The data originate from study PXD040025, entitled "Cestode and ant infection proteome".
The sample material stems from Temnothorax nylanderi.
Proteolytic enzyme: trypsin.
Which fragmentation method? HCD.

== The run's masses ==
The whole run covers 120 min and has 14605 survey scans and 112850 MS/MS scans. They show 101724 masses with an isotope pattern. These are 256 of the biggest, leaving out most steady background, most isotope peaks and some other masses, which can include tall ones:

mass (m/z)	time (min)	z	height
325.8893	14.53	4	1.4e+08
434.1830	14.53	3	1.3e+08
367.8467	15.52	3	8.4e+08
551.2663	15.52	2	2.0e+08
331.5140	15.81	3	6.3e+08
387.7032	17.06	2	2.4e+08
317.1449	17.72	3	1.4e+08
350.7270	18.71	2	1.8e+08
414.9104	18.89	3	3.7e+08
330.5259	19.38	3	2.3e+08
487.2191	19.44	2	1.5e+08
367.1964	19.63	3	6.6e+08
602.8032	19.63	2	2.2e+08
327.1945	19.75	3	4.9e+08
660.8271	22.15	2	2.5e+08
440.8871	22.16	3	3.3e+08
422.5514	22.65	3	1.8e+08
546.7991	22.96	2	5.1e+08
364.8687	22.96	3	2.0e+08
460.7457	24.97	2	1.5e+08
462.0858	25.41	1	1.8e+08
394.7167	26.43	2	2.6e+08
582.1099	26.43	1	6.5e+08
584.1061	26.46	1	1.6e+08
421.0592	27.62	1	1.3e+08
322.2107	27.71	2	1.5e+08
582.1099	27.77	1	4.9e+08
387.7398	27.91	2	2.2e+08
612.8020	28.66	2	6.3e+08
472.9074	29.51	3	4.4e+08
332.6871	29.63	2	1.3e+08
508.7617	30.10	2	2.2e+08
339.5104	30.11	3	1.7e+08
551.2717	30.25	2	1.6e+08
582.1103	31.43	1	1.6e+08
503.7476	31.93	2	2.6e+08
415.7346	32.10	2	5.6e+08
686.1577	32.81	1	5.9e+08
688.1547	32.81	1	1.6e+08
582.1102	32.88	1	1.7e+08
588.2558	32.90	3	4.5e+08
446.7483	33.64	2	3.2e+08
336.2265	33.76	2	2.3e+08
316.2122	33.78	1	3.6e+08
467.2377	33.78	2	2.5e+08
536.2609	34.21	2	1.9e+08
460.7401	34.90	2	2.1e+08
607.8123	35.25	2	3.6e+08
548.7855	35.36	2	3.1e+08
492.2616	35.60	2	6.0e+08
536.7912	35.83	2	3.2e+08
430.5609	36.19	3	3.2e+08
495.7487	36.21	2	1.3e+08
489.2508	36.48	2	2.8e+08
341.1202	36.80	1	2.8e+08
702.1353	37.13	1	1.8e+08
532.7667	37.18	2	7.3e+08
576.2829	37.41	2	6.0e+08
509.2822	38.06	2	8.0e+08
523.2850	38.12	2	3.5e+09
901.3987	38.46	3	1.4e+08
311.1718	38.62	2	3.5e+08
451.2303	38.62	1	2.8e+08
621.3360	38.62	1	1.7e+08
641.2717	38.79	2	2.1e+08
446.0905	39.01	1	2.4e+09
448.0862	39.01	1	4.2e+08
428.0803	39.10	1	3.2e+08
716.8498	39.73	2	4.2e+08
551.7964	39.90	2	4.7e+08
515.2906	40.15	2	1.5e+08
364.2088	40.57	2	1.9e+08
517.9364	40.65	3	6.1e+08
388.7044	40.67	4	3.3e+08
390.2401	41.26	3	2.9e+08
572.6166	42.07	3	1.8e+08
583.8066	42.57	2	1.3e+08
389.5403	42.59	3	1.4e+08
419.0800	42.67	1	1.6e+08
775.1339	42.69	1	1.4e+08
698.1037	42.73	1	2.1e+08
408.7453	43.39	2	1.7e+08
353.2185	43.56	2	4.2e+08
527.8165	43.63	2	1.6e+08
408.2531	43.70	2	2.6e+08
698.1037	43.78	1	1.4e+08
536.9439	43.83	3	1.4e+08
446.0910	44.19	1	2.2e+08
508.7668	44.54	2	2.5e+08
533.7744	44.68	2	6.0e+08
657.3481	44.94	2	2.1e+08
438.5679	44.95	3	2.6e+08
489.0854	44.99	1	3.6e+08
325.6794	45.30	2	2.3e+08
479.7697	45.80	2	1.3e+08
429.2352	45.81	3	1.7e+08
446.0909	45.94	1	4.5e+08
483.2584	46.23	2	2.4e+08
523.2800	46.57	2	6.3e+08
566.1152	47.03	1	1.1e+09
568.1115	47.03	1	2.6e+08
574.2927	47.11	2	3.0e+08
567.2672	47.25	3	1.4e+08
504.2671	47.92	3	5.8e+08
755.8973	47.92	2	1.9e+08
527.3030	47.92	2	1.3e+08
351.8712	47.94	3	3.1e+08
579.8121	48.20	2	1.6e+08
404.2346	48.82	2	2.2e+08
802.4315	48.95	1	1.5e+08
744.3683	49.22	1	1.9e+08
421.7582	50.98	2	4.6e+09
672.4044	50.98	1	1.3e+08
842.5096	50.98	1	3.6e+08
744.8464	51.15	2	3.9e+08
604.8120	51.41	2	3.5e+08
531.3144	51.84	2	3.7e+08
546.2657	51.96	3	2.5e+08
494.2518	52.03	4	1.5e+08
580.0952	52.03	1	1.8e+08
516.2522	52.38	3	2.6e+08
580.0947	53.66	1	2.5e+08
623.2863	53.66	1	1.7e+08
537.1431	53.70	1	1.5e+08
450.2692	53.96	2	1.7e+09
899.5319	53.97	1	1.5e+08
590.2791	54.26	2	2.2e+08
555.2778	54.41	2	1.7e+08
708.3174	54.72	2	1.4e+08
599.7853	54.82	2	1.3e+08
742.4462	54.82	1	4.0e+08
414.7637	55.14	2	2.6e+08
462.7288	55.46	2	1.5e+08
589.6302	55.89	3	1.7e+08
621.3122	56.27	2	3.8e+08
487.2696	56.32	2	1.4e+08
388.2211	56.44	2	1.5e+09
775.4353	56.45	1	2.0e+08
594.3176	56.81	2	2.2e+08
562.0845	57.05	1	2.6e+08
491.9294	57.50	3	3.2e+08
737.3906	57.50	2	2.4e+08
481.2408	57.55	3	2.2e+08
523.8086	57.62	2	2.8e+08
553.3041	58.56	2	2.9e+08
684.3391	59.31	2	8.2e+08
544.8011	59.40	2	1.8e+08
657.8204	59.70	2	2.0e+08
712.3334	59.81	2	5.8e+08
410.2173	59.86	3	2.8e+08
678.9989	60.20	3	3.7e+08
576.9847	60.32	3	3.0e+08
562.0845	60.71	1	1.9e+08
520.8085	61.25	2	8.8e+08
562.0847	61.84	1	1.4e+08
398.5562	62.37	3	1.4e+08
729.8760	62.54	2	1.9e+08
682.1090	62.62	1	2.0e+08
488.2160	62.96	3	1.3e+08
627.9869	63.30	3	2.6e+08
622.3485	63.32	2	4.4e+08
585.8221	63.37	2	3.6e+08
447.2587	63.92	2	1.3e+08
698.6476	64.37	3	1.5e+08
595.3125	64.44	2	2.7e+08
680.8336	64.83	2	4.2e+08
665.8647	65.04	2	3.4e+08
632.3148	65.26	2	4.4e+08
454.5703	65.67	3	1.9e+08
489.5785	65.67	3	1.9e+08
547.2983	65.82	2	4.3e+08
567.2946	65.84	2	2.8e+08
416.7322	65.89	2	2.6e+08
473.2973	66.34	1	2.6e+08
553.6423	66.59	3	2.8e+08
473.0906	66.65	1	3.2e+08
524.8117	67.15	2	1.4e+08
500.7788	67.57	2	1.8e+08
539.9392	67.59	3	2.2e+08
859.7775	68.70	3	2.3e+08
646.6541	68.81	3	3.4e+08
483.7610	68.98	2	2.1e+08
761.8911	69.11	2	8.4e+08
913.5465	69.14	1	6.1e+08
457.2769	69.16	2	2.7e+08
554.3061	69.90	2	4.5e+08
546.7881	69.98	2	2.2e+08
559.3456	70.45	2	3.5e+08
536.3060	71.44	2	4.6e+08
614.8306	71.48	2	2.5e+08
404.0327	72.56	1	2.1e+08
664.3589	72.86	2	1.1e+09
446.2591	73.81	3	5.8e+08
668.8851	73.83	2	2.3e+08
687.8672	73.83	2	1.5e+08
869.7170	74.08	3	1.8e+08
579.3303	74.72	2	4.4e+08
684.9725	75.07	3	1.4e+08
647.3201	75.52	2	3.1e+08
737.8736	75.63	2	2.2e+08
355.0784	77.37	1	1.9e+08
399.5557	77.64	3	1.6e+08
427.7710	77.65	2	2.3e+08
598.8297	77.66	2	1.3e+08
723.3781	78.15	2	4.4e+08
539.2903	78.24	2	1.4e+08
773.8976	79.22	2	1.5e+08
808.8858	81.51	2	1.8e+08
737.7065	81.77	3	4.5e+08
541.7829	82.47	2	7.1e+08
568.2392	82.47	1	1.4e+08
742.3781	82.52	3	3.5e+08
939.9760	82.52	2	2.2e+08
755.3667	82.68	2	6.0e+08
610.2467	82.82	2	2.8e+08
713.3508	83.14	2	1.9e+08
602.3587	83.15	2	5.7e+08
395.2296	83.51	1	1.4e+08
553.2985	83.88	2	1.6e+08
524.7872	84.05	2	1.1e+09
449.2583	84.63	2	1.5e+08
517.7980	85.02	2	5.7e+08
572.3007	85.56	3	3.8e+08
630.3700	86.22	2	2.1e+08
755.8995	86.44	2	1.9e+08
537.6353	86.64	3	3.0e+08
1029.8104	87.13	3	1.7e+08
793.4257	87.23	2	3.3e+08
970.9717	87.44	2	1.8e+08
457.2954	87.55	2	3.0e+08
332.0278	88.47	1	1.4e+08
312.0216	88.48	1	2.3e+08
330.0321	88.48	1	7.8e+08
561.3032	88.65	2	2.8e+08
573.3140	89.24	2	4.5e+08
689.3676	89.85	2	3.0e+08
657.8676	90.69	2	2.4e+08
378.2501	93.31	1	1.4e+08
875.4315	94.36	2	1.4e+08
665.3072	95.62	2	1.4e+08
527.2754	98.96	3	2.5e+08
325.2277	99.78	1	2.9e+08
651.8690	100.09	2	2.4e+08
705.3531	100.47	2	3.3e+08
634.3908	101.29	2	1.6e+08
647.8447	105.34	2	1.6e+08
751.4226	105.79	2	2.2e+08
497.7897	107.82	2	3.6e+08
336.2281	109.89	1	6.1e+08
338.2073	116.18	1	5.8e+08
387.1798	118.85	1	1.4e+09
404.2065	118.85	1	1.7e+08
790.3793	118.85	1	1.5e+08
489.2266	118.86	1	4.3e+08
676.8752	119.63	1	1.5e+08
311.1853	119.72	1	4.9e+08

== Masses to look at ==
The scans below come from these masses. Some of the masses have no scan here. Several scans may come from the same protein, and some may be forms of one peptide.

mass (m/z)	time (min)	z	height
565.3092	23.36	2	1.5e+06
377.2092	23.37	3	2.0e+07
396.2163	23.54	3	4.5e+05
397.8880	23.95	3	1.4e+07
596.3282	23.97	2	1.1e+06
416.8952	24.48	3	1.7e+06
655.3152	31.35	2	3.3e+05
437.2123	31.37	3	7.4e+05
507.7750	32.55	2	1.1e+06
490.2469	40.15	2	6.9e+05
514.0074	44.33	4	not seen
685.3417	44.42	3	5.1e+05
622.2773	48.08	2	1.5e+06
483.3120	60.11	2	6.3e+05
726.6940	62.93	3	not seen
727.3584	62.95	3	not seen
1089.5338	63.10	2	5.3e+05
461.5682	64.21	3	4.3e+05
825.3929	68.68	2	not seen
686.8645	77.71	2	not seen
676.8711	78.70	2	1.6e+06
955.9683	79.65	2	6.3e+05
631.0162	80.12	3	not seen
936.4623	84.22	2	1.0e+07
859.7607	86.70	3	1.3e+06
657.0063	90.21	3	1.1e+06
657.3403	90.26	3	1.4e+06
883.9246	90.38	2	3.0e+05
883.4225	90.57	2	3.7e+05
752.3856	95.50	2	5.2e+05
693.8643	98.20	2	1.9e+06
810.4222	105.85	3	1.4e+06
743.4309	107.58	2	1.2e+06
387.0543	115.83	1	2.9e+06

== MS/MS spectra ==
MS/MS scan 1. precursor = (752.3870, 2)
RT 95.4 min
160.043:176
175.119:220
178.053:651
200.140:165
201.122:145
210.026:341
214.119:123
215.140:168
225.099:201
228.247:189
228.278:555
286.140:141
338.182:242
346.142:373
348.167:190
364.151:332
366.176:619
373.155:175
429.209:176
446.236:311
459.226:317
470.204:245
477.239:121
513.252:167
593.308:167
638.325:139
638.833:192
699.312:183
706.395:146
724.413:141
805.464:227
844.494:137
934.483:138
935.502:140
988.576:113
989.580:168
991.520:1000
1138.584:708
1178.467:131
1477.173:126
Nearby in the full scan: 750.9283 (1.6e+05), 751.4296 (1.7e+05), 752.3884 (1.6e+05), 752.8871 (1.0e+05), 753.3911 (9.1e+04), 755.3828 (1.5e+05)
Candidate peptides:
1. (ac)-VSHFGEVIFPSSR | 0.99
Protein: Proteasome assembly chaperone 1 (LOC112453330, A0A6J1PKW0, Temnothorax curvispinosus)
Explained peaks: 991.520 [y9], 1138.584 [y10], 366.176 [b3], 446.236 [y4], 338.182 [a3], 805.464 [y7], 175.119 [y1], 225.099 [int(SH)], 638.833 [y11++ iso1], 348.167 [b3-H2O], 699.312 [b6], 429.209 [y4-NH3], 513.252 [b4], 593.308 [y5], 706.395 [y6], 201.122 [a2], 286.140 [int(GEV)], 638.325 [y11++], 934.483 [y8]

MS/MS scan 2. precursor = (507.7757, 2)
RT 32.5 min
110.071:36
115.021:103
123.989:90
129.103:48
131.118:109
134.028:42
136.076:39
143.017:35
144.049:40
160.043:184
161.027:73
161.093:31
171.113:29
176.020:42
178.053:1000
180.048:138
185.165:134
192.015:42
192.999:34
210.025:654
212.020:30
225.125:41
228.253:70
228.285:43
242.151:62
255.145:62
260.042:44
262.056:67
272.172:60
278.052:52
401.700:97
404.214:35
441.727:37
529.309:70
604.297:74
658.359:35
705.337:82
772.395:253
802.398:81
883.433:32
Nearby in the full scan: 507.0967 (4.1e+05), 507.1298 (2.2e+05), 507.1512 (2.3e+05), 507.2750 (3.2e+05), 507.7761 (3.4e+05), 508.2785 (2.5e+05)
Candidate peptides:
1. LQNESGIPR at M+1 | 0.99
Protein: Uncharacterized protein LOC112453881 (LOC112453881, A0A6J1PMV0, Temnothorax curvispinosus)
Explained peaks: 772.395 [y7], 529.309 [y5], 242.151 [b2], 255.145 [y2-NH3], 272.172 [y2], 225.125 [b2-NH3], 441.727 [y8-H2O++], 658.359 [y6], 883.433 [y8-NH3]

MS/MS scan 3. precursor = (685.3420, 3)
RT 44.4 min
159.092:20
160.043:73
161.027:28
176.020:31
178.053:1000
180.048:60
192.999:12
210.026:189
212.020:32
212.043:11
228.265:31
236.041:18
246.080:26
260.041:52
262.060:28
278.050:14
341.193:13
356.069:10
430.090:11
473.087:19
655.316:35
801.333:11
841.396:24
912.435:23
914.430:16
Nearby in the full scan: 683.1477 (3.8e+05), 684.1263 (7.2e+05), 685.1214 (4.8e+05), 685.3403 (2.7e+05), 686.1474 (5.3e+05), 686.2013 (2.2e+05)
Candidate peptides:
1. VKPAHSVC(cam)YVAWGGAEHGK at M+1 | 0.60
Protein: Uncharacterized protein LOC112456603 isoform X1 (LOC112456603, A0A6J1Q0N5, Temnothorax curvispinosus), if the peptide is right
Explained peaks: 655.316 [y7], 841.396 [y8], 912.435 [y9], 159.092 [imm. W], 341.193 [y3]

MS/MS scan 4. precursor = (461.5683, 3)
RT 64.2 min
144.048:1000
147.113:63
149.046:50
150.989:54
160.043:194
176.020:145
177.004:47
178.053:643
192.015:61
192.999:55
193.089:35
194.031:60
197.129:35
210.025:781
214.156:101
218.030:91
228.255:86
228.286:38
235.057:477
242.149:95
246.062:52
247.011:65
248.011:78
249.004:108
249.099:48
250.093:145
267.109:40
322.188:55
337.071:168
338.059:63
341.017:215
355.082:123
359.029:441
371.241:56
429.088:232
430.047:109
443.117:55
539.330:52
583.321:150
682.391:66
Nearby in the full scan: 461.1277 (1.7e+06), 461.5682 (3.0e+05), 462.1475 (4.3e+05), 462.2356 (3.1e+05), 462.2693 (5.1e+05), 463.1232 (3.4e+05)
Candidate peptides: none found

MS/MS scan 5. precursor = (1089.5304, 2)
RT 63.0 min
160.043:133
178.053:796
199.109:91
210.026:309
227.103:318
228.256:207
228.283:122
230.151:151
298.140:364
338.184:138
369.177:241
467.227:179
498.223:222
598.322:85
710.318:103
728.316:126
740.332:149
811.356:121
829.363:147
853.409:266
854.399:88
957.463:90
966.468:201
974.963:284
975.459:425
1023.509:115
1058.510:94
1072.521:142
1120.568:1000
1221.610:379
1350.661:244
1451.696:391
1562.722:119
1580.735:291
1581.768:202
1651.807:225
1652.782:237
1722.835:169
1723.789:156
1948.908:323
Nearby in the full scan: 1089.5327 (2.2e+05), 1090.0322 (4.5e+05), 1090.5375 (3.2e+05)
Candidate peptides:
1. TKPEAAETETPGILSADEYR | 0.99
Protein: Uncharacterized protein LOC112456603 isoform X1 (LOC112456603, A0A6J1Q0N5, Temnothorax curvispinosus)
Explained peaks: 1120.568 [y10], 975.459 [y18++ iso1], 1451.696 [y13], 1221.610 [y11], 298.140 [int(PEA)], 1948.908 [y18], 227.103 [int(PE)], 1580.735 [y14], 974.963 [y18++], 853.409 [y7], 1350.661 [y12], 369.177 [int(PEAA)], 1651.807 [y15], 498.223 [int(PEAAE)], 467.227 [y3], 1722.835 [y16], 230.151 [b2], 740.332 [y6], 338.184 [y2], 1562.722 [y14-H2O], 1023.509 [y9], 1058.510 [b10], 199.109 [int(TP)], 957.463 [b9], 598.322 [b6]

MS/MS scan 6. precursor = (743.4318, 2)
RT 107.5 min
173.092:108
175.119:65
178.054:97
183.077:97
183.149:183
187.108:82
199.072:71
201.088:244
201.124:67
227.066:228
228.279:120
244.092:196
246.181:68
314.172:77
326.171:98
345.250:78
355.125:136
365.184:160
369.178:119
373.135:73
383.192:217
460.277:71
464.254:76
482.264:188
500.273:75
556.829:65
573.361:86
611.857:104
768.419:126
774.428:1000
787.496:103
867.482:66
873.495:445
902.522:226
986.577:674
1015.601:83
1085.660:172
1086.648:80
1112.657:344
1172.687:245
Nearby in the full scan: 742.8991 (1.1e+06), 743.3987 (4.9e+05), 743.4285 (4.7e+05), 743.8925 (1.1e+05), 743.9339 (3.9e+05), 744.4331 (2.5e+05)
Candidate peptides:
1. EALSVIVPQFLGGR | 0.90
Protein: Uncharacterized protein LOC112453881 (LOC112453881, A0A6J1PMV0, Temnothorax curvispinosus)
Explained peaks: 774.428 [y7], 986.577 [y9], 873.495 [y8], 1172.687 [y11], 201.088 [b2], 383.192 [b4-H2O], 482.264 [b5-H2O], 1085.660 [y10], 173.092 [a2], 183.077 [b2-H2O], 187.108 [int(SV)], 314.172 [b3], 500.273 [b5], 201.124 [int(LS)], 175.119 [y1]
Looks chimeric with: EDQPIDTLLDVVK (2+, m/z 742.89): 246.181 [y2], 345.250 [y3], 373.135 [b3], 460.277 [y4], 573.361 [y5], 787.496 [y7], 902.522 [y8], 1015.601 [y9], 1112.657 [y10]

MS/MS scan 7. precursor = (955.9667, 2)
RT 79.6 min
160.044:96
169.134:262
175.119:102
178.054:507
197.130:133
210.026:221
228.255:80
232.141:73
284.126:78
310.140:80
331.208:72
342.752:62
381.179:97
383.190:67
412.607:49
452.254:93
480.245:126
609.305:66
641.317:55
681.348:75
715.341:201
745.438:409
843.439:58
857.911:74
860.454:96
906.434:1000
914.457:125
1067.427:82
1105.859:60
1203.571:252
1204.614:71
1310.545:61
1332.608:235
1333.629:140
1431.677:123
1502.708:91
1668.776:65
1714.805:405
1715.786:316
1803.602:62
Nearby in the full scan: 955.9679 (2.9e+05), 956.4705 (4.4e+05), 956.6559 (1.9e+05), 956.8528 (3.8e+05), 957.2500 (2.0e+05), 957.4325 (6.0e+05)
Candidate peptides:
1. VPPDAVEGGNDDGPLFVGR | 0.99
Protein: Uncharacterized protein LOC112456603 isoform X1 (LOC112456603, A0A6J1Q0N5, Temnothorax curvispinosus)
Explained peaks: 906.434 [y18++], 745.438 [y7], 1714.805 [y17], 169.134 [a2], 1203.571 [y12], 1332.608 [y13], 197.130 [b2], 480.245 [b5], 1431.677 [y14], 175.119 [y1], 381.179 [int(PPDA)], 860.454 [y8], 1502.708 [y15], 310.140 [int(PPD)], 284.126 [int(PDA)], 857.911 [y17++], 232.141 [y2], 331.208 [y3], 383.190 [int(PDAV)], 843.439 [y8-NH3]

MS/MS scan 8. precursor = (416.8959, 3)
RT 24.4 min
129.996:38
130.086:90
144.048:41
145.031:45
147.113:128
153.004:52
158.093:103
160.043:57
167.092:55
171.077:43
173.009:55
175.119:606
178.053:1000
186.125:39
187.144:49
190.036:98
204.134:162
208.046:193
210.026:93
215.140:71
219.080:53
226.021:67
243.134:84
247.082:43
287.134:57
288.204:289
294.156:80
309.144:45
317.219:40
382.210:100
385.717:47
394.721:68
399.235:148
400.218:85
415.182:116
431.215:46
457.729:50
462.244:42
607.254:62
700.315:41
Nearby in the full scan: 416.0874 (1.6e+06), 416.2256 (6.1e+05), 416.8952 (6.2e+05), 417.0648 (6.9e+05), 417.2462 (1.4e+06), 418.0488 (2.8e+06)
Candidate peptides:
1. (cam)-VHHEGTLTIGK | 0.20
2. VH(cam)HEGTLTIGK | 0.15
The doubt is over which residue is modified.
Protein: Uncharacterized protein LOC112456603 isoform X1 (LOC112456603, A0A6J1Q0N5, Temnothorax curvispinosus), if the peptide is right
Explained peaks, assuming the first: 204.134 [y2], 147.113 [y1], 130.086 [y1-NH3], 294.156 [b2], 457.729 [b8-H2O++], 431.215 [b3], 309.144 [b5++], 700.315 [b6-H2O], 317.219 [y3], 186.125 [y2-H2O]

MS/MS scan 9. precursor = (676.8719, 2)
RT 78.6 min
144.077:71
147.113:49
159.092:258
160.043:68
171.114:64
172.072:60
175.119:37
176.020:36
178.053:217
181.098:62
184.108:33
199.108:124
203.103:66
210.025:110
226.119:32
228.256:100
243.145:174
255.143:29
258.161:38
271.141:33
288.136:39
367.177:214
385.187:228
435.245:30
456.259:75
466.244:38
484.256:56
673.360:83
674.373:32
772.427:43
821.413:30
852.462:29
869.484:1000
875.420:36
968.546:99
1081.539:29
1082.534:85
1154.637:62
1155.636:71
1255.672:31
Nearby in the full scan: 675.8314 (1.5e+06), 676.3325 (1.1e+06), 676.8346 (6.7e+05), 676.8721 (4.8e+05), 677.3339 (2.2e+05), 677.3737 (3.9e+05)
Candidate peptides:
1. PTWVPVSGGSIPR | 0.99
Protein: Uncharacterized protein LOC112456603 isoform X1 (LOC112456603, A0A6J1Q0N5, Temnothorax curvispinosus)
Explained peaks: 869.484 [y9], 159.092 [imm. W], 385.187 [b3], 367.177 [b3-H2O], 199.108 [b2], 968.546 [y10], 673.360 [y7], 456.259 [a4], 1155.636 [y11 iso1], 171.114 [a2], 1154.637 [y11], 181.098 [b2-H2O], 484.256 [b4], 772.427 [y8], 288.136 [int(TW)], 466.244 [b4-H2O], 175.119 [y1], 1255.672 [y12], 435.245 [y9++], 255.143 [y2-NH3], 852.462 [y9-NH3]

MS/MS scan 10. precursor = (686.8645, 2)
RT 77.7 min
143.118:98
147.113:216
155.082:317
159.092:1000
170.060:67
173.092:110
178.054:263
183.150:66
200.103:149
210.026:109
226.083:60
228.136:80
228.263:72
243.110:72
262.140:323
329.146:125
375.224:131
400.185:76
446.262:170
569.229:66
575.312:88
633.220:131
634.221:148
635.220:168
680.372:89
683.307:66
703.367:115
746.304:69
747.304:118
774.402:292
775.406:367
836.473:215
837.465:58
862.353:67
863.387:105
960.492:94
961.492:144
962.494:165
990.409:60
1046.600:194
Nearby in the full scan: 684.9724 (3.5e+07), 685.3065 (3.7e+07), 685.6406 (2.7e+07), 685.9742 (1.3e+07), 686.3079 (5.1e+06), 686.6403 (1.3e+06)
Candidate peptides:
1. DPNPIGVSYVGVR | 0.90
Protein: Uncharacterized protein LOC112456603 isoform X1 (LOC112456603, A0A6J1Q0N5, Temnothorax curvispinosus)
Explained peaks: 836.473 [y8], 1046.600 [y10], 680.372 [y6]

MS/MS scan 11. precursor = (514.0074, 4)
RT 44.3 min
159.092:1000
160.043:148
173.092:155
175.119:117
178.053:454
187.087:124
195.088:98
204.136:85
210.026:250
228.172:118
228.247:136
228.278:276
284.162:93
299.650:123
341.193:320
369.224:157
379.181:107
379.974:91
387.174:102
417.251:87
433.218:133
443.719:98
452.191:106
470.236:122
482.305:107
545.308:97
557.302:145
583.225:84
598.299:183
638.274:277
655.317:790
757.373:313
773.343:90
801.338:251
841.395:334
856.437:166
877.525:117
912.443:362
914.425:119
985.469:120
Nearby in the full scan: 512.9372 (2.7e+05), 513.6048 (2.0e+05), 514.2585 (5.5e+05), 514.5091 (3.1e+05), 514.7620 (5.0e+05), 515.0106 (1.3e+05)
Candidate peptides:
1. VKPAHSVC(cam)YVAWGGAEHGK | 0.90
Protein: Uncharacterized protein LOC112456603 isoform X1 (LOC112456603, A0A6J1Q0N5, Temnothorax curvispinosus)
Explained peaks: 159.092 [imm. W], 655.317 [y7], 912.443 [y9], 841.395 [y8], 341.193 [y3], 598.299 [y6], 299.650 [y6++], 470.236 [y4], 228.172 [b2], 195.088 [int(HG)], 204.136 [y2]

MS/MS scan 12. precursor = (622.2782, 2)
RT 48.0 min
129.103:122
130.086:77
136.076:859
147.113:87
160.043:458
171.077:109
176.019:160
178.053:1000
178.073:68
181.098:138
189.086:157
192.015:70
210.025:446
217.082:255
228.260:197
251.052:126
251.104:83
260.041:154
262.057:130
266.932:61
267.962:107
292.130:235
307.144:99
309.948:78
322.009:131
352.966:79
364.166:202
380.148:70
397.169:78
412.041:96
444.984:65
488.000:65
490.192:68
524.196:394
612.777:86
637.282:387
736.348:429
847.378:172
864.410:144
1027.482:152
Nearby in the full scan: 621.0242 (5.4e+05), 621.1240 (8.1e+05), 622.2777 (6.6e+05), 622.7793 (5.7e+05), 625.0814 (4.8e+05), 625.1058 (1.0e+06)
Candidate peptides:
1. TDYQVLC(cam)GC(cam)K | 0.99
Protein: Uncharacterized protein LOC112456603 isoform X1 (LOC112456603, A0A6J1Q0N5, Temnothorax curvispinosus)
Explained peaks: 136.076 [imm. Y], 736.348 [y6], 524.196 [y4], 637.282 [y5], 217.082 [b2], 292.130 [int(YQ)], 364.166 [y3], 847.378 [y7-NH3], 189.086 [a2], 1027.482 [y8], 864.410 [y7], 129.103 [y1-H2O], 307.144 [y2], 147.113 [y1], 130.086 [y1-NH3], 380.148 [b3], 490.192 [b4-H2O]

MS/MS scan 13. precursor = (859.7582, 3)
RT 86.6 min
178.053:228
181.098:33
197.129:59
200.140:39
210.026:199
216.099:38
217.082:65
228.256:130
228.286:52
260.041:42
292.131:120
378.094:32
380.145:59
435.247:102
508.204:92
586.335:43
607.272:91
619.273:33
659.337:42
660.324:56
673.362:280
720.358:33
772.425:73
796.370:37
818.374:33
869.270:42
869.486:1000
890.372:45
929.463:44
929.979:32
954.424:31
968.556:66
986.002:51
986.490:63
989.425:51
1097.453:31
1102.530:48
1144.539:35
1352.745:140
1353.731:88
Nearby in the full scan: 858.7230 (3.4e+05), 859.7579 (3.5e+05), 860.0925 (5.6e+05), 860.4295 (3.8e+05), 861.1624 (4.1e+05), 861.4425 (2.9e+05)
Compared with scan 9, the neutral mass is about 1224.52 Da heavier. Shared peaks include scan 9's y7, y8, y9, y9++ and y10.
Candidate peptides:
1. TDYQVLC(cam)GC(cam)KPTWVPVSGGSIPR | 0.99
Protein: Uncharacterized protein LOC112456603 isoform X1 (LOC112456603, A0A6J1Q0N5, Temnothorax curvispinosus)
Explained peaks: 869.486 [y9], 673.362 [y7], 1352.745 [y13], 292.131 [int(YQ)], 435.247 [y9++], 508.204 [b4], 607.272 [b5], 772.425 [y8], 968.556 [y10], 217.082 [b2], 380.145 [b3], 197.129 [int(VP)], 986.002 [y18++], 929.463 [y17++], 586.335 [y6], 1144.539 [b21-H2O++], 720.358 [b6], 378.094 [int(C(cam)GC(cam))], 1097.453 [b9]

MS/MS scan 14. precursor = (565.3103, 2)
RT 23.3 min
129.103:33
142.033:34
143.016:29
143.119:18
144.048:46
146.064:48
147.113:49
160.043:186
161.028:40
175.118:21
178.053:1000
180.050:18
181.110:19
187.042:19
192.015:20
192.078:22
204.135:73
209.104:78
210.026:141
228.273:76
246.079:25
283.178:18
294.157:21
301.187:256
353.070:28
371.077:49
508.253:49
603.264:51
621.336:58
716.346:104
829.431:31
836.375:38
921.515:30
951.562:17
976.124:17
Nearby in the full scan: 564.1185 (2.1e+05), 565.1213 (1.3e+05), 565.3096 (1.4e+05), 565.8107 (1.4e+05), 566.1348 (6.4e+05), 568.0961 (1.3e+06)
Candidate peptides:
1. AHHEGALIPGK | 0.99
Protein: Uncharacterized protein LOC112456603 isoform X1 (LOC112456603, A0A6J1Q0N5, Temnothorax curvispinosus)
Explained peaks: 301.187 [y3], 716.346 [b7], 209.104 [b2], 204.135 [y2], 603.264 [b6], 147.113 [y1], 129.103 [y1-H2O], 829.431 [b8], 921.515 [y9], 181.110 [a2], 283.178 [y3-H2O]

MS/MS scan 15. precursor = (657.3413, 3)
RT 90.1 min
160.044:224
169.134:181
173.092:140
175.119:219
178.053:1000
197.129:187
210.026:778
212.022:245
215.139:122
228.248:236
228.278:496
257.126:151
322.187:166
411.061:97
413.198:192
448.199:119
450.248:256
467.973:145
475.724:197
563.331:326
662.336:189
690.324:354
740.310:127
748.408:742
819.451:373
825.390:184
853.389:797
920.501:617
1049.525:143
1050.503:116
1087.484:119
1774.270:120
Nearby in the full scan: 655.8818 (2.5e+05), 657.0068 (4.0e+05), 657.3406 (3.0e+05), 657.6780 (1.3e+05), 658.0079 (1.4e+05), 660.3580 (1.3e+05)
Candidate peptides:
1. LEYHFYPVTAGQIQFR at M+1 | 0.99
Protein: Uncharacterized protein LOC112456603 isoform X1 (LOC112456603, A0A6J1Q0N5, Temnothorax curvispinosus)
Explained peaks: 853.389 [b6], 748.408 [y6], 920.501 [y8], 819.451 [y7], 690.324 [b5], 563.331 [y4], 450.248 [y3], 175.119 [y1], 475.724 [b7++], 197.129 [int(PV)], 825.390 [a6], 169.134 [int(PV-CO)], 322.187 [y2], 257.126 [int(AGQ)], 1049.525 [b8], 173.092 [int(TA)], 215.139 [a2], 448.199 [int(YHF)]

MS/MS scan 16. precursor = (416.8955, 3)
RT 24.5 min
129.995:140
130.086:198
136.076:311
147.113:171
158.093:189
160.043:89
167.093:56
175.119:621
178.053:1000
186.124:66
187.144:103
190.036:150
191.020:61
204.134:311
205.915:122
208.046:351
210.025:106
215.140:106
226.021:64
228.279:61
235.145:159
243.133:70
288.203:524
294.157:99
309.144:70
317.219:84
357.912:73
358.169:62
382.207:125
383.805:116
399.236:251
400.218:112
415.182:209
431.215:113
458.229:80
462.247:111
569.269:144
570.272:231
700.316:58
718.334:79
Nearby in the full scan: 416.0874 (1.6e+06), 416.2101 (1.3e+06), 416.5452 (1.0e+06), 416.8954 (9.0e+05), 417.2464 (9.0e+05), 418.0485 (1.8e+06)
Candidate peptides:
1. (cam)-VHHEGTLTIGK | 0.40
2. VH(cam)HEGTLTIGK | 0.30
The doubt is over which residue is modified.
Protein: Uncharacterized protein LOC112456603 isoform X1 (LOC112456603, A0A6J1Q0N5, Temnothorax curvispinosus), if the peptide is right
Explained peaks, assuming the first: 204.134 [y2], 130.086 [y1-NH3], 147.113 [y1], 431.215 [b3], 294.157 [b2], 317.219 [y3], 718.334 [b6], 309.144 [b5++], 186.124 [y2-H2O], 700.316 [b6-H2O]

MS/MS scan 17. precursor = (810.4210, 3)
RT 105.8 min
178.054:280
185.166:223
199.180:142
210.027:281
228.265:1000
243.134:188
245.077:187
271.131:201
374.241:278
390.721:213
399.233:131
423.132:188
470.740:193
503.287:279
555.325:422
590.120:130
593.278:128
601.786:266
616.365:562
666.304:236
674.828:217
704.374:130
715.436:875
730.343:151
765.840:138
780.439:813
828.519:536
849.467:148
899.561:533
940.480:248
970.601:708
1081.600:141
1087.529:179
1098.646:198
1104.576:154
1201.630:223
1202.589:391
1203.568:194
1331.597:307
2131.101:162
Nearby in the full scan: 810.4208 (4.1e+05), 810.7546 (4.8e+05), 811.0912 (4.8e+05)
Candidate peptides:
1. LGLRDPQC(cam)FDEQAAIVLENLK | 0.99
Protein: Uncharacterized protein LOC112453881 (LOC112453881, A0A6J1PMV0, Temnothorax curvispinosus)
Explained peaks: 715.436 [y6], 780.439 [b7], 970.601 [y9], 616.365 [y5], 828.519 [y7], 899.561 [y8], 555.325 [b5], 1331.597 [b11], 503.287 [y4], 374.241 [y3], 601.786 [b10++], 940.480 [b8], 666.304 [b11++], 390.721 [b7++], 1098.646 [y10], 470.740 [b8++], 243.134 [int(LE)], 423.132 [int(C(cam)FD)], 245.077 [int(DE)], 1087.529 [b9], 730.343 [b12++], 765.840 [b13++], 593.278 [b10-NH3++]

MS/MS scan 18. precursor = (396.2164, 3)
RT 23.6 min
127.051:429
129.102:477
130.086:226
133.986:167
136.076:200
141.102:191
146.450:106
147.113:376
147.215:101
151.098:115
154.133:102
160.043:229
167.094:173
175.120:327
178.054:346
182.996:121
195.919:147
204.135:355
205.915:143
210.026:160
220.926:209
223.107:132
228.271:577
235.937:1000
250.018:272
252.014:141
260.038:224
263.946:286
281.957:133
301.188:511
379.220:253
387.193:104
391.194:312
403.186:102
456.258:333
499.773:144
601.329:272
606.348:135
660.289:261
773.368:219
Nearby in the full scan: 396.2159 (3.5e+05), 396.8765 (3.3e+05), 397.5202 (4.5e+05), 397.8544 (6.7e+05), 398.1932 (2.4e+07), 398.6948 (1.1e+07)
Candidate peptides:
1. AH(cam)HEGALIPGK | 0.30
2. AHH(cam)EGALIPGK | 0.30
3. (cam)-AHHEGALIPGK | 0.15
The doubt is over which residue is modified.
Protein: Uncharacterized protein LOC112456603 isoform X1 (LOC112456603, A0A6J1Q0N5, Temnothorax curvispinosus), if the peptide is right
Explained peaks, assuming the first: 301.188 [y3], 129.102 [y1-H2O], 147.113 [y1], 204.135 [y2], 660.289 [b6], 130.086 [y1-NH3], 773.368 [b7], 151.098 [y3++], 387.193 [b7++], 403.186 [b3]

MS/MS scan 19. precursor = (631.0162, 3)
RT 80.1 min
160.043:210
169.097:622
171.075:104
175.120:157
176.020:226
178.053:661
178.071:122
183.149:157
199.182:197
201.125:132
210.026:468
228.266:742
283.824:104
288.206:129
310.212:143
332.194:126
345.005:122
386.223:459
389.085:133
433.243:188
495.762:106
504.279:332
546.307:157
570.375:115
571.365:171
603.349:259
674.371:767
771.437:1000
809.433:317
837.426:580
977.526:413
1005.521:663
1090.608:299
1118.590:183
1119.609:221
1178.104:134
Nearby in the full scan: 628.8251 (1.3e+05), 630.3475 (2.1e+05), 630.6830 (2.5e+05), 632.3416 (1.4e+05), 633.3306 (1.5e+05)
Candidate peptides:
1. LRFEQYPALPAVATGQK at M+2 | 0.99
Protein: Uncharacterized protein LOC112456603 isoform X1 (LOC112456603, A0A6J1Q0N5, Temnothorax curvispinosus)
Explained peaks: 771.437 [y8], 674.371 [b5], 1005.521 [b8], 169.097 [int(PA)], 837.426 [b6], 386.223 [y8++], 977.526 [a8], 504.279 [y5], 809.433 [a6], 1090.608 [a9], 603.349 [y6], 433.243 [y4], 1118.590 [b9], 546.307 [b4], 332.194 [y3]

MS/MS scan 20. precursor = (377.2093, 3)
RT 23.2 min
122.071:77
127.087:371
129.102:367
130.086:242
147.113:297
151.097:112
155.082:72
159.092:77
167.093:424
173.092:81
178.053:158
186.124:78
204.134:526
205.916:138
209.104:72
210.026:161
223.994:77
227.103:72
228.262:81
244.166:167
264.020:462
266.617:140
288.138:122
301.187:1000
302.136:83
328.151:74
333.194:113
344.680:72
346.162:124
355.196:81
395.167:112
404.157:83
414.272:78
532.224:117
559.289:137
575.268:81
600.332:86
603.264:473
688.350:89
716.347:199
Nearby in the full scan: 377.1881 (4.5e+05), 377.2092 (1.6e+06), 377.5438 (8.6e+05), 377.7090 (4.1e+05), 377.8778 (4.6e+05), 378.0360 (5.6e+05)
Same neutral mass as scan 14, at another charge and at about the same time. The peaks in common include that scan's b2, b6, b7, y1, y2 and y3.
Candidate peptides:
1. AHHEGALIPGK | 0.99
Protein: Uncharacterized protein LOC112456603 isoform X1 (LOC112456603, A0A6J1Q0N5, Temnothorax curvispinosus)
Explained peaks: 301.187 [y3], 204.134 [y2], 603.264 [b6], 127.087 [int(PG-CO)], 129.102 [y1-H2O], 147.113 [y1], 130.086 [y1-NH3], 716.347 [b7], 266.617 [b5++], 346.162 [b3], 532.224 [b5], 395.167 [int(HEGA)], 151.097 [y3++], 688.350 [a7], 302.136 [b6++], 575.268 [a6], 186.124 [y2-H2O], 414.272 [y4], 328.151 [b3-H2O], 209.104 [b2], 155.082 [int(PG)]

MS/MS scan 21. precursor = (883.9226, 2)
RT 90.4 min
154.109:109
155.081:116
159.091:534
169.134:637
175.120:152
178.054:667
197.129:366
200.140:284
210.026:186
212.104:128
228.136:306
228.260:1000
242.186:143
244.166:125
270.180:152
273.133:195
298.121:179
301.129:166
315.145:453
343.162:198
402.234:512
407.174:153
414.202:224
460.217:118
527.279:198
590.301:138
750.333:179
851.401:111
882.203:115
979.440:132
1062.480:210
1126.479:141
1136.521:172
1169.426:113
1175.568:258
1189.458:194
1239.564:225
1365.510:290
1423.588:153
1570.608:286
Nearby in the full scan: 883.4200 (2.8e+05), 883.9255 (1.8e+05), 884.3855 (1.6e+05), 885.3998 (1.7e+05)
Candidate peptides:
1. NLDALLM(ox)QTC(cam)GPNFR at M+1 | 0.99
Protein: Uncharacterized protein LOC112453881 (LOC112453881, A0A6J1PMV0, Temnothorax curvispinosus)
Explained peaks: 228.136 [b2], 200.140 [a2], 1175.568 [y10-CH4SO], 1239.564 [y10], 414.202 [b4], 1062.480 [y9-CH4SO], 527.279 [b5], 343.162 [b3], 750.333 [y6], 175.120 [y1], 1126.479 [y9], 590.301 [y5], 979.440 [y8]

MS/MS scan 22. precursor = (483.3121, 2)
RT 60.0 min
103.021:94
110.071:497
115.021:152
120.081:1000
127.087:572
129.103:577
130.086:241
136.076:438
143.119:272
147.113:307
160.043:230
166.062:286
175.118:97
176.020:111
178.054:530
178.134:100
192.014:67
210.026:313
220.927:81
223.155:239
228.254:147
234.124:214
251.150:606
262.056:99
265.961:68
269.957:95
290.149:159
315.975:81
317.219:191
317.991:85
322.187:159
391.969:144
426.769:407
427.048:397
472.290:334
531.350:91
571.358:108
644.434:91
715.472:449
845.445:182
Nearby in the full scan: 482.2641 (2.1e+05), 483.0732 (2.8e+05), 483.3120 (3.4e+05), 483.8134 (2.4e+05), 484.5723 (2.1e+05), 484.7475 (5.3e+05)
Candidate peptides:
1. LHAITIGLK | 0.99
Protein: Uncharacterized protein LOC112453881 (LOC112453881, A0A6J1PMV0, Temnothorax curvispinosus)
Explained peaks: 251.150 [b2], 129.103 [y1-H2O], 110.071 [imm. H], 715.472 [y7], 426.769 [y8++], 147.113 [y1], 130.086 [y1-NH3], 223.155 [a2], 317.219 [y3], 322.187 [b3], 644.434 [y6], 531.350 [y5]

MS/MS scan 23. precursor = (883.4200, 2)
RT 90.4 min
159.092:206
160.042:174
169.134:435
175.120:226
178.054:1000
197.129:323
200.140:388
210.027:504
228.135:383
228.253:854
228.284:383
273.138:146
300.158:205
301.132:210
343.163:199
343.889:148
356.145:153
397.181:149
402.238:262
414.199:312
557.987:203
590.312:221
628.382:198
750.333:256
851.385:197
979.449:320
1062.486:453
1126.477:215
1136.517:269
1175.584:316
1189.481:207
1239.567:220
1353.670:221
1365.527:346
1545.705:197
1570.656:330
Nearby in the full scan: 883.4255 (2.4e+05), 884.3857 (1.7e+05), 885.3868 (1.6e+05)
Candidate peptides:
1. NLDALLM(ox)QTC(cam)GPNFR | 0.99
Protein: Uncharacterized protein LOC112453881 (LOC112453881, A0A6J1PMV0, Temnothorax curvispinosus)
Explained peaks: 1062.486 [y9-CH4SO], 200.140 [a2], 228.135 [b2], 979.449 [y8], 414.199 [b4], 750.333 [y6], 175.120 [y1], 590.312 [y5], 1239.567 [y10], 1126.477 [y9], 300.158 [int(LDA)], 343.163 [b3], 851.385 [y7]

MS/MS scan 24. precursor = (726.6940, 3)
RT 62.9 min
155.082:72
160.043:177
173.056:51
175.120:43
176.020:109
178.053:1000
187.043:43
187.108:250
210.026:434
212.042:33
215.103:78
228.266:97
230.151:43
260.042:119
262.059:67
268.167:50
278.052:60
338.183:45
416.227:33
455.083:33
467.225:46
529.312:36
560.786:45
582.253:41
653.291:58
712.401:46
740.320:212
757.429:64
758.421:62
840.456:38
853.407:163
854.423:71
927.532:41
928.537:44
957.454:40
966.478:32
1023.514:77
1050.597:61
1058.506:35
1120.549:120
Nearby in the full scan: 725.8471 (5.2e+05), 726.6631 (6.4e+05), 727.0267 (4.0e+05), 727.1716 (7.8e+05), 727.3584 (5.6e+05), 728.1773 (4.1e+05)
Same neutral mass as scan 5, in a different charge state and at about the same time. Shared peaks include that scan's b2, b9, b10, y2, y3, y6, y7 and y9.
Candidate peptides:
1. TKPEAAETETPGILSADEYR | 0.99
Protein: Uncharacterized protein LOC112456603 isoform X1 (LOC112456603, A0A6J1Q0N5, Temnothorax curvispinosus)
Explained peaks: 740.320 [y6], 853.407 [y7], 1023.514 [y9], 653.291 [y5], 268.167 [int(PGI)], 467.225 [y3], 338.183 [y2], 560.786 [y10++], 230.151 [b2], 175.120 [y1], 582.253 [y4], 957.454 [b9], 1058.506 [b10]

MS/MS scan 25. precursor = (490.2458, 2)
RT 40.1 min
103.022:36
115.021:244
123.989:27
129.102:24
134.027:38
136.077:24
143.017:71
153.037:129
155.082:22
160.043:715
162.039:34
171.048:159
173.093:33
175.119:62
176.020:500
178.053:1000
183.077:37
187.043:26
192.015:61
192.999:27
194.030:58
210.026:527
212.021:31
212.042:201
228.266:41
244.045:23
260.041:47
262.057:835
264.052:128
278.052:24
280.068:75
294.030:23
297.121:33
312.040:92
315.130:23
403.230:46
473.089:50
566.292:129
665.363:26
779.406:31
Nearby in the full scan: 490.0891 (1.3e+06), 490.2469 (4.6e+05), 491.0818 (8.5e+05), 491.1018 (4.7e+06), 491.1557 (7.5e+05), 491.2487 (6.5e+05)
Candidate peptides:
1. EANVYLDR | 0.90
Protein: Uncharacterized protein LOC112453881 (LOC112453881, A0A6J1PMV0, Temnothorax curvispinosus)
Explained peaks: 566.292 [y4], 175.119 [y1], 403.230 [y3], 183.077 [b2-H2O], 297.121 [b3-H2O], 173.093 [a2], 779.406 [y6], 665.363 [y5], 136.077 [imm. Y], 315.130 [b3]

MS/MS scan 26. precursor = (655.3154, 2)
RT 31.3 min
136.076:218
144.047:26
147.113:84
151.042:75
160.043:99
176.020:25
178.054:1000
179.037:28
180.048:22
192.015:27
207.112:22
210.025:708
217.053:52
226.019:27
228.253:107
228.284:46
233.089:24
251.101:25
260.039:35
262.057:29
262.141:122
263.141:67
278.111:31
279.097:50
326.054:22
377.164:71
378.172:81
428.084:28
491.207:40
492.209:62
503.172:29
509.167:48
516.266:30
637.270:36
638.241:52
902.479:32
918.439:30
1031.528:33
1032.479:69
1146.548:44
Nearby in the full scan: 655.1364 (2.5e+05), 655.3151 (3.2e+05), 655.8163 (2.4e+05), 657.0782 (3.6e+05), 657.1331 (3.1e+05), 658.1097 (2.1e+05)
Candidate peptides:
1. YDESGRPINMK | 0.99
Protein: Uncharacterized protein LOC112453881 (LOC112453881, A0A6J1PMV0, Temnothorax curvispinosus)
Explained peaks: 136.076 [imm. Y], 147.113 [y1], 1032.479 [b9], 279.097 [b2], 1146.548 [y10], 1031.528 [y9], 902.479 [y8], 516.266 [y9++], 918.439 [b8], 251.101 [a2]

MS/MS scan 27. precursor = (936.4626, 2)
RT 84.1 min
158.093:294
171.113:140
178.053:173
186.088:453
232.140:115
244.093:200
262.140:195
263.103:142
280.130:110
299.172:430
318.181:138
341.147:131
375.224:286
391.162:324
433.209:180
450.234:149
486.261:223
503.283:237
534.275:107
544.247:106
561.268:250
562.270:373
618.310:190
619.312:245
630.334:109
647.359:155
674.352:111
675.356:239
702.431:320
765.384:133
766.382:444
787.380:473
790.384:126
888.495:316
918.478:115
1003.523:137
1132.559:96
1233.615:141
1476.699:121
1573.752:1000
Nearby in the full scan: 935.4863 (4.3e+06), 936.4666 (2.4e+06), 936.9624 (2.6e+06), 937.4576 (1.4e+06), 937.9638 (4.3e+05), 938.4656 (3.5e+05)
Candidate peptides:
1. NAIPGGETEDGEPLFIGR | 0.99
Protein: Uncharacterized protein LOC112456603 isoform X1 (LOC112456603, A0A6J1Q0N5, Temnothorax curvispinosus)
Explained peaks: 1573.752 [y15], 787.380 [y15++], 186.088 [b2], 299.172 [b3], 702.431 [y6], 888.495 [y8], 158.093 [a2], 244.093 [int(GGE)], 1233.615 [y11], 171.113 [int(IG)], 318.181 [int(FIG)], 1003.523 [y9], 341.147 [int(PGGE)], 1476.699 [y14], 232.140 [y2], 1132.559 [y10]

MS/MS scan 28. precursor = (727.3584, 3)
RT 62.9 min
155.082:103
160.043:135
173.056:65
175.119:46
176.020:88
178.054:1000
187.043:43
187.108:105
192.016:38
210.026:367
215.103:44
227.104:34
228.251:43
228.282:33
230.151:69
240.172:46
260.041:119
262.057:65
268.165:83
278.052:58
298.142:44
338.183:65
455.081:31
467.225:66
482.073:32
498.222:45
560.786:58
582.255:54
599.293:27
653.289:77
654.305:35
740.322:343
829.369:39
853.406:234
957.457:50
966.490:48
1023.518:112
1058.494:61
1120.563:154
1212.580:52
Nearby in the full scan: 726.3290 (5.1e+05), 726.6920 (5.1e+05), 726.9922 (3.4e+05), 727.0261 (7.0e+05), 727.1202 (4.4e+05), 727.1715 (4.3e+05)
Candidate peptides:
1. TKPEAAETETPGILSADEYR at M+2 | 0.99
Protein: Uncharacterized protein LOC112456603 isoform X1 (LOC112456603, A0A6J1Q0N5, Temnothorax curvispinosus)
Explained peaks: 740.322 [y6], 853.406 [y7], 1120.563 [y10], 1023.518 [y9], 268.165 [int(PGI)], 653.289 [y5], 230.151 [b2], 467.225 [y3], 338.183 [y2], 1058.494 [b10], 560.786 [y10++], 582.255 [y4], 1212.580 [b12], 957.457 [b9], 966.490 [y8], 175.119 [y1], 498.222 [int(PEAAE)], 298.142 [int(PEA)]

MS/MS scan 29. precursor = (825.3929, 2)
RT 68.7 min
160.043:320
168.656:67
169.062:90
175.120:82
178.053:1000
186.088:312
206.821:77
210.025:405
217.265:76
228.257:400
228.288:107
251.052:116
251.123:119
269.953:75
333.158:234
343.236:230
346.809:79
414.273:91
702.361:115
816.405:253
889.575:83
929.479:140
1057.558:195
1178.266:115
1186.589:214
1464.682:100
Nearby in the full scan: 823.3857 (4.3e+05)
Candidate peptides:
1. GQFMEQLNQC(cam)APVK | 0.99
Protein: Uncharacterized protein LOC112453881 (LOC112453881, A0A6J1PMV0, Temnothorax curvispinosus)
Explained peaks: 186.088 [b2], 816.405 [y7], 333.158 [b3], 343.236 [y3], 1186.589 [y10], 1057.558 [y9], 929.479 [y8], 702.361 [y6], 1464.682 [y12], 414.273 [y4], 169.062 [b2-NH3]

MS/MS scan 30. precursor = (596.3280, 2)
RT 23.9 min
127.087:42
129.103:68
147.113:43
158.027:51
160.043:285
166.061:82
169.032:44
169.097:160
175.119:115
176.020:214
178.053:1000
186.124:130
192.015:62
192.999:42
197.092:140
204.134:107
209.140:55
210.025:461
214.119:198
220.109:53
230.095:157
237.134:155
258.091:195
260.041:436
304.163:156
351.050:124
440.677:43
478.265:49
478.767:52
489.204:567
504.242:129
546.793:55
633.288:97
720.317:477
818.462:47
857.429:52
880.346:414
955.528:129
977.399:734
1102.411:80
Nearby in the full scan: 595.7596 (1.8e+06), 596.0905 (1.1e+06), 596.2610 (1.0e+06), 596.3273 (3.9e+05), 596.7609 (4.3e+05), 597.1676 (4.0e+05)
Candidate peptides:
1. VHHEGTLTIGK | 0.90
Protein: Uncharacterized protein LOC112456603 isoform X1 (LOC112456603, A0A6J1Q0N5, Temnothorax curvispinosus)
Explained peaks: 237.134 [b2], 186.124 [y2-H2O], 955.528 [y9], 204.134 [y2], 129.103 [y1-H2O], 209.140 [a2], 546.793 [y10++], 478.767 [y9++ iso1], 857.429 [b8-H2O], 478.265 [y9++], 818.462 [y8], 147.113 [y1]
Looks chimeric with: VNPC(cam)SEAEER (2+, m/z 595.76): 175.119 [y1], 214.119 [b2], 304.163 [y2], 504.242 [y4], 633.288 [y5], 720.317 [y6], 880.346 [y7], 977.399 [y8]

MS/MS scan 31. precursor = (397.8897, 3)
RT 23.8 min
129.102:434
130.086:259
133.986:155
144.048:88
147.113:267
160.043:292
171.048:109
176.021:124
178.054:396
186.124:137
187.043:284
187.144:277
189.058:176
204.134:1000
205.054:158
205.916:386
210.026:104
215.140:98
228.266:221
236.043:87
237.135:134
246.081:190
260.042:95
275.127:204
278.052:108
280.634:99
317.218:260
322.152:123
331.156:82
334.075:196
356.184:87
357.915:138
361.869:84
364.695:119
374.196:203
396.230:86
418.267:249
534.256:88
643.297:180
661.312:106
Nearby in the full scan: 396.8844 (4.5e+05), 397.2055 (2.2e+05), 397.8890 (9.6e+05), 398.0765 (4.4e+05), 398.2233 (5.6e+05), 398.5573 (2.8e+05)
The same neutral mass as scan 30, in a different charge state and at about the same time. Shared peaks include scan 30's b2, y1 and y2.
Candidate peptides:
1. VHHEGTLTIGK | 0.99
Protein: Uncharacterized protein LOC112456603 isoform X1 (LOC112456603, A0A6J1Q0N5, Temnothorax curvispinosus)
Explained peaks: 204.134 [y2], 129.102 [y1-H2O], 147.113 [y1], 317.218 [y3], 130.086 [y1-NH3], 418.267 [y4], 374.196 [b3], 643.297 [b6-H2O], 186.124 [y2-H2O], 237.135 [b2], 322.152 [b6-H2O++], 661.312 [b6], 280.634 [b5++], 356.184 [b3-H2O], 331.156 [b6++]

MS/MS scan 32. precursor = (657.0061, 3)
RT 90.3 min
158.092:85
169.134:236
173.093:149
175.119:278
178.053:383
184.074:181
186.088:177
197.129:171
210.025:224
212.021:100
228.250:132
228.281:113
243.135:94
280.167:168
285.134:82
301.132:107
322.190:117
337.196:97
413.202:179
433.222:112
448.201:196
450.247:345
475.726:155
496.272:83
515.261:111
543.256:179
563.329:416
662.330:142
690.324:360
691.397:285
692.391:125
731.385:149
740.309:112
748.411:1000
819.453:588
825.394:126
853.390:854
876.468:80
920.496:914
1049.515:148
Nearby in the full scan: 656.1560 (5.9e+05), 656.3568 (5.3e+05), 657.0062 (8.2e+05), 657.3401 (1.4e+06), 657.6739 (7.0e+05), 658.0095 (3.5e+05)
Candidate peptides:
1. LEYHFYPVTAGQIQFR | 0.99
Protein: Uncharacterized protein LOC112456603 isoform X1 (LOC112456603, A0A6J1Q0N5, Temnothorax curvispinosus)
Explained peaks: 748.411 [y6], 920.496 [y8], 853.390 [b6], 819.453 [y7], 563.329 [y4], 690.324 [b5], 450.247 [y3], 691.397 [y5], 175.119 [y1], 169.134 [int(PV-CO)], 448.201 [int(YHF)], 543.256 [b4], 186.088 [int(GQ)], 197.129 [int(PV)], 475.726 [b7++], 173.093 [int(TA)], 731.385 [y6-NH3], 1049.515 [b8], 662.330 [a5], 825.394 [a6], 322.190 [y2], 433.222 [y3-NH3], 515.261 [a4], 301.132 [int(YH)], 243.135 [b2], 158.092 [y1-NH3], 285.134 [int(HF)]

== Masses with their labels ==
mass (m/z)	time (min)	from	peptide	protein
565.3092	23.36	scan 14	AHHEGALIPGK	Uncharacterized protein LOC112456603 isoform X1 (A0A6J1Q0N5)
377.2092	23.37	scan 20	AHHEGALIPGK	Uncharacterized protein LOC112456603 isoform X1 (A0A6J1Q0N5)
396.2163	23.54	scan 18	AH(cam)HEGALIPGK (only a guess)	Uncharacterized protein LOC112456603 isoform X1 (A0A6J1Q0N5), if the peptide is right
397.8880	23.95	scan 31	VHHEGTLTIGK	Uncharacterized protein LOC112456603 isoform X1 (A0A6J1Q0N5)
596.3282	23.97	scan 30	VHHEGTLTIGK	Uncharacterized protein LOC112456603 isoform X1 (A0A6J1Q0N5)
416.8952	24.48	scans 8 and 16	(cam)-VHHEGTLTIGK (only a guess)	Uncharacterized protein LOC112456603 isoform X1 (A0A6J1Q0N5), if the peptide is right
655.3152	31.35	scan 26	YDESGRPINMK	Uncharacterized protein LOC112453881 (A0A6J1PMV0)
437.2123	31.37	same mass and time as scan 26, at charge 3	YDESGRPINMK	Uncharacterized protein LOC112453881 (A0A6J1PMV0)
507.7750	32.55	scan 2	LQNESGIPR at M+1	Uncharacterized protein LOC112453881 (A0A6J1PMV0)
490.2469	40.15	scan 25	EANVYLDR	Uncharacterized protein LOC112453881 (A0A6J1PMV0)
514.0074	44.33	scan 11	VKPAHSVC(cam)YVAWGGAEHGK	Uncharacterized protein LOC112456603 isoform X1 (A0A6J1Q0N5)
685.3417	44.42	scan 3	VKPAHSVC(cam)YVAWGGAEHGK at M+1 (uncertain)	Uncharacterized protein LOC112456603 isoform X1 (A0A6J1Q0N5), if the peptide is right
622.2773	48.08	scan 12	TDYQVLC(cam)GC(cam)K	Uncharacterized protein LOC112456603 isoform X1 (A0A6J1Q0N5)
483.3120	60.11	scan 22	LHAITIGLK	Uncharacterized protein LOC112453881 (A0A6J1PMV0)
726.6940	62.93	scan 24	TKPEAAETETPGILSADEYR	Uncharacterized protein LOC112456603 isoform X1 (A0A6J1Q0N5)
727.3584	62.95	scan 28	TKPEAAETETPGILSADEYR at M+2	Uncharacterized protein LOC112456603 isoform X1 (A0A6J1Q0N5)
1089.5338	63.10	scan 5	TKPEAAETETPGILSADEYR	Uncharacterized protein LOC112456603 isoform X1 (A0A6J1Q0N5)
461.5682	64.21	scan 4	unassigned	-
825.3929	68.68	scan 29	GQFMEQLNQC(cam)APVK	Uncharacterized protein LOC112453881 (A0A6J1PMV0)
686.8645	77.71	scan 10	DPNPIGVSYVGVR	Uncharacterized protein LOC112456603 isoform X1 (A0A6J1Q0N5)
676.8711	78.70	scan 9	PTWVPVSGGSIPR	Uncharacterized protein LOC112456603 isoform X1 (A0A6J1Q0N5)
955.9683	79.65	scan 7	VPPDAVEGGNDDGPLFVGR	Uncharacterized protein LOC112456603 isoform X1 (A0A6J1Q0N5)
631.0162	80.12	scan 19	LRFEQYPALPAVATGQK at M+2	Uncharacterized protein LOC112456603 isoform X1 (A0A6J1Q0N5)
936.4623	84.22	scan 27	NAIPGGETEDGEPLFIGR	Uncharacterized protein LOC112456603 isoform X1 (A0A6J1Q0N5)
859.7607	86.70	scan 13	TDYQVLC(cam)GC(cam)KPTWVPVSGGSIPR	Uncharacterized protein LOC112456603 isoform X1 (A0A6J1Q0N5)
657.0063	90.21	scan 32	LEYHFYPVTAGQIQFR	Uncharacterized protein LOC112456603 isoform X1 (A0A6J1Q0N5)
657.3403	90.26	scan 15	LEYHFYPVTAGQIQFR at M+1	Uncharacterized protein LOC112456603 isoform X1 (A0A6J1Q0N5)
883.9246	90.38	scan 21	NLDALLM(ox)QTC(cam)GPNFR at M+1	Uncharacterized protein LOC112453881 (A0A6J1PMV0)
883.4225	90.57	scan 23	NLDALLM(ox)QTC(cam)GPNFR	Uncharacterized protein LOC112453881 (A0A6J1PMV0)
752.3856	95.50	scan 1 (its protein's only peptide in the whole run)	(ac)-VSHFGEVIFPSSR	Proteasome assembly chaperone 1 (A0A6J1PKW0) (rests on one peptide)
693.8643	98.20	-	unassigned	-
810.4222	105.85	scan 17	LGLRDPQC(cam)FDEQAAIVLENLK	Uncharacterized protein LOC112453881 (A0A6J1PMV0)
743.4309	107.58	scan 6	EALSVIVPQFLGGR	Uncharacterized protein LOC112453881 (A0A6J1PMV0)
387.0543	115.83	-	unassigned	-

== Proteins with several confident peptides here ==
- Scans 2, 6, 17, 21, 22, 23, 25, 26 and 29: 8 peptides of Uncharacterized protein LOC112453881 (LOC112453881, A0A6J1PMV0, Temnothorax curvispinosus). These scans cover residues 14-28, 104-147, 175-183, 226-233, 269-279 and 340-353 of its 412 residues.
- Scans 5, 7, 9, 10, 11, 12, 13, 14, 15, 19, 20, 24, 27, 28, 30, 31 and 32: 12 peptides of Uncharacterized protein LOC112456603 isoform X1 (LOC112456603, A0A6J1Q0N5, Temnothorax curvispinosus). These scans cover residues 11-26, 67-86, 288-300, 311-327 and 358-458 of its 486 residues. Scans 3, 8, 16 and 18 may belong here too.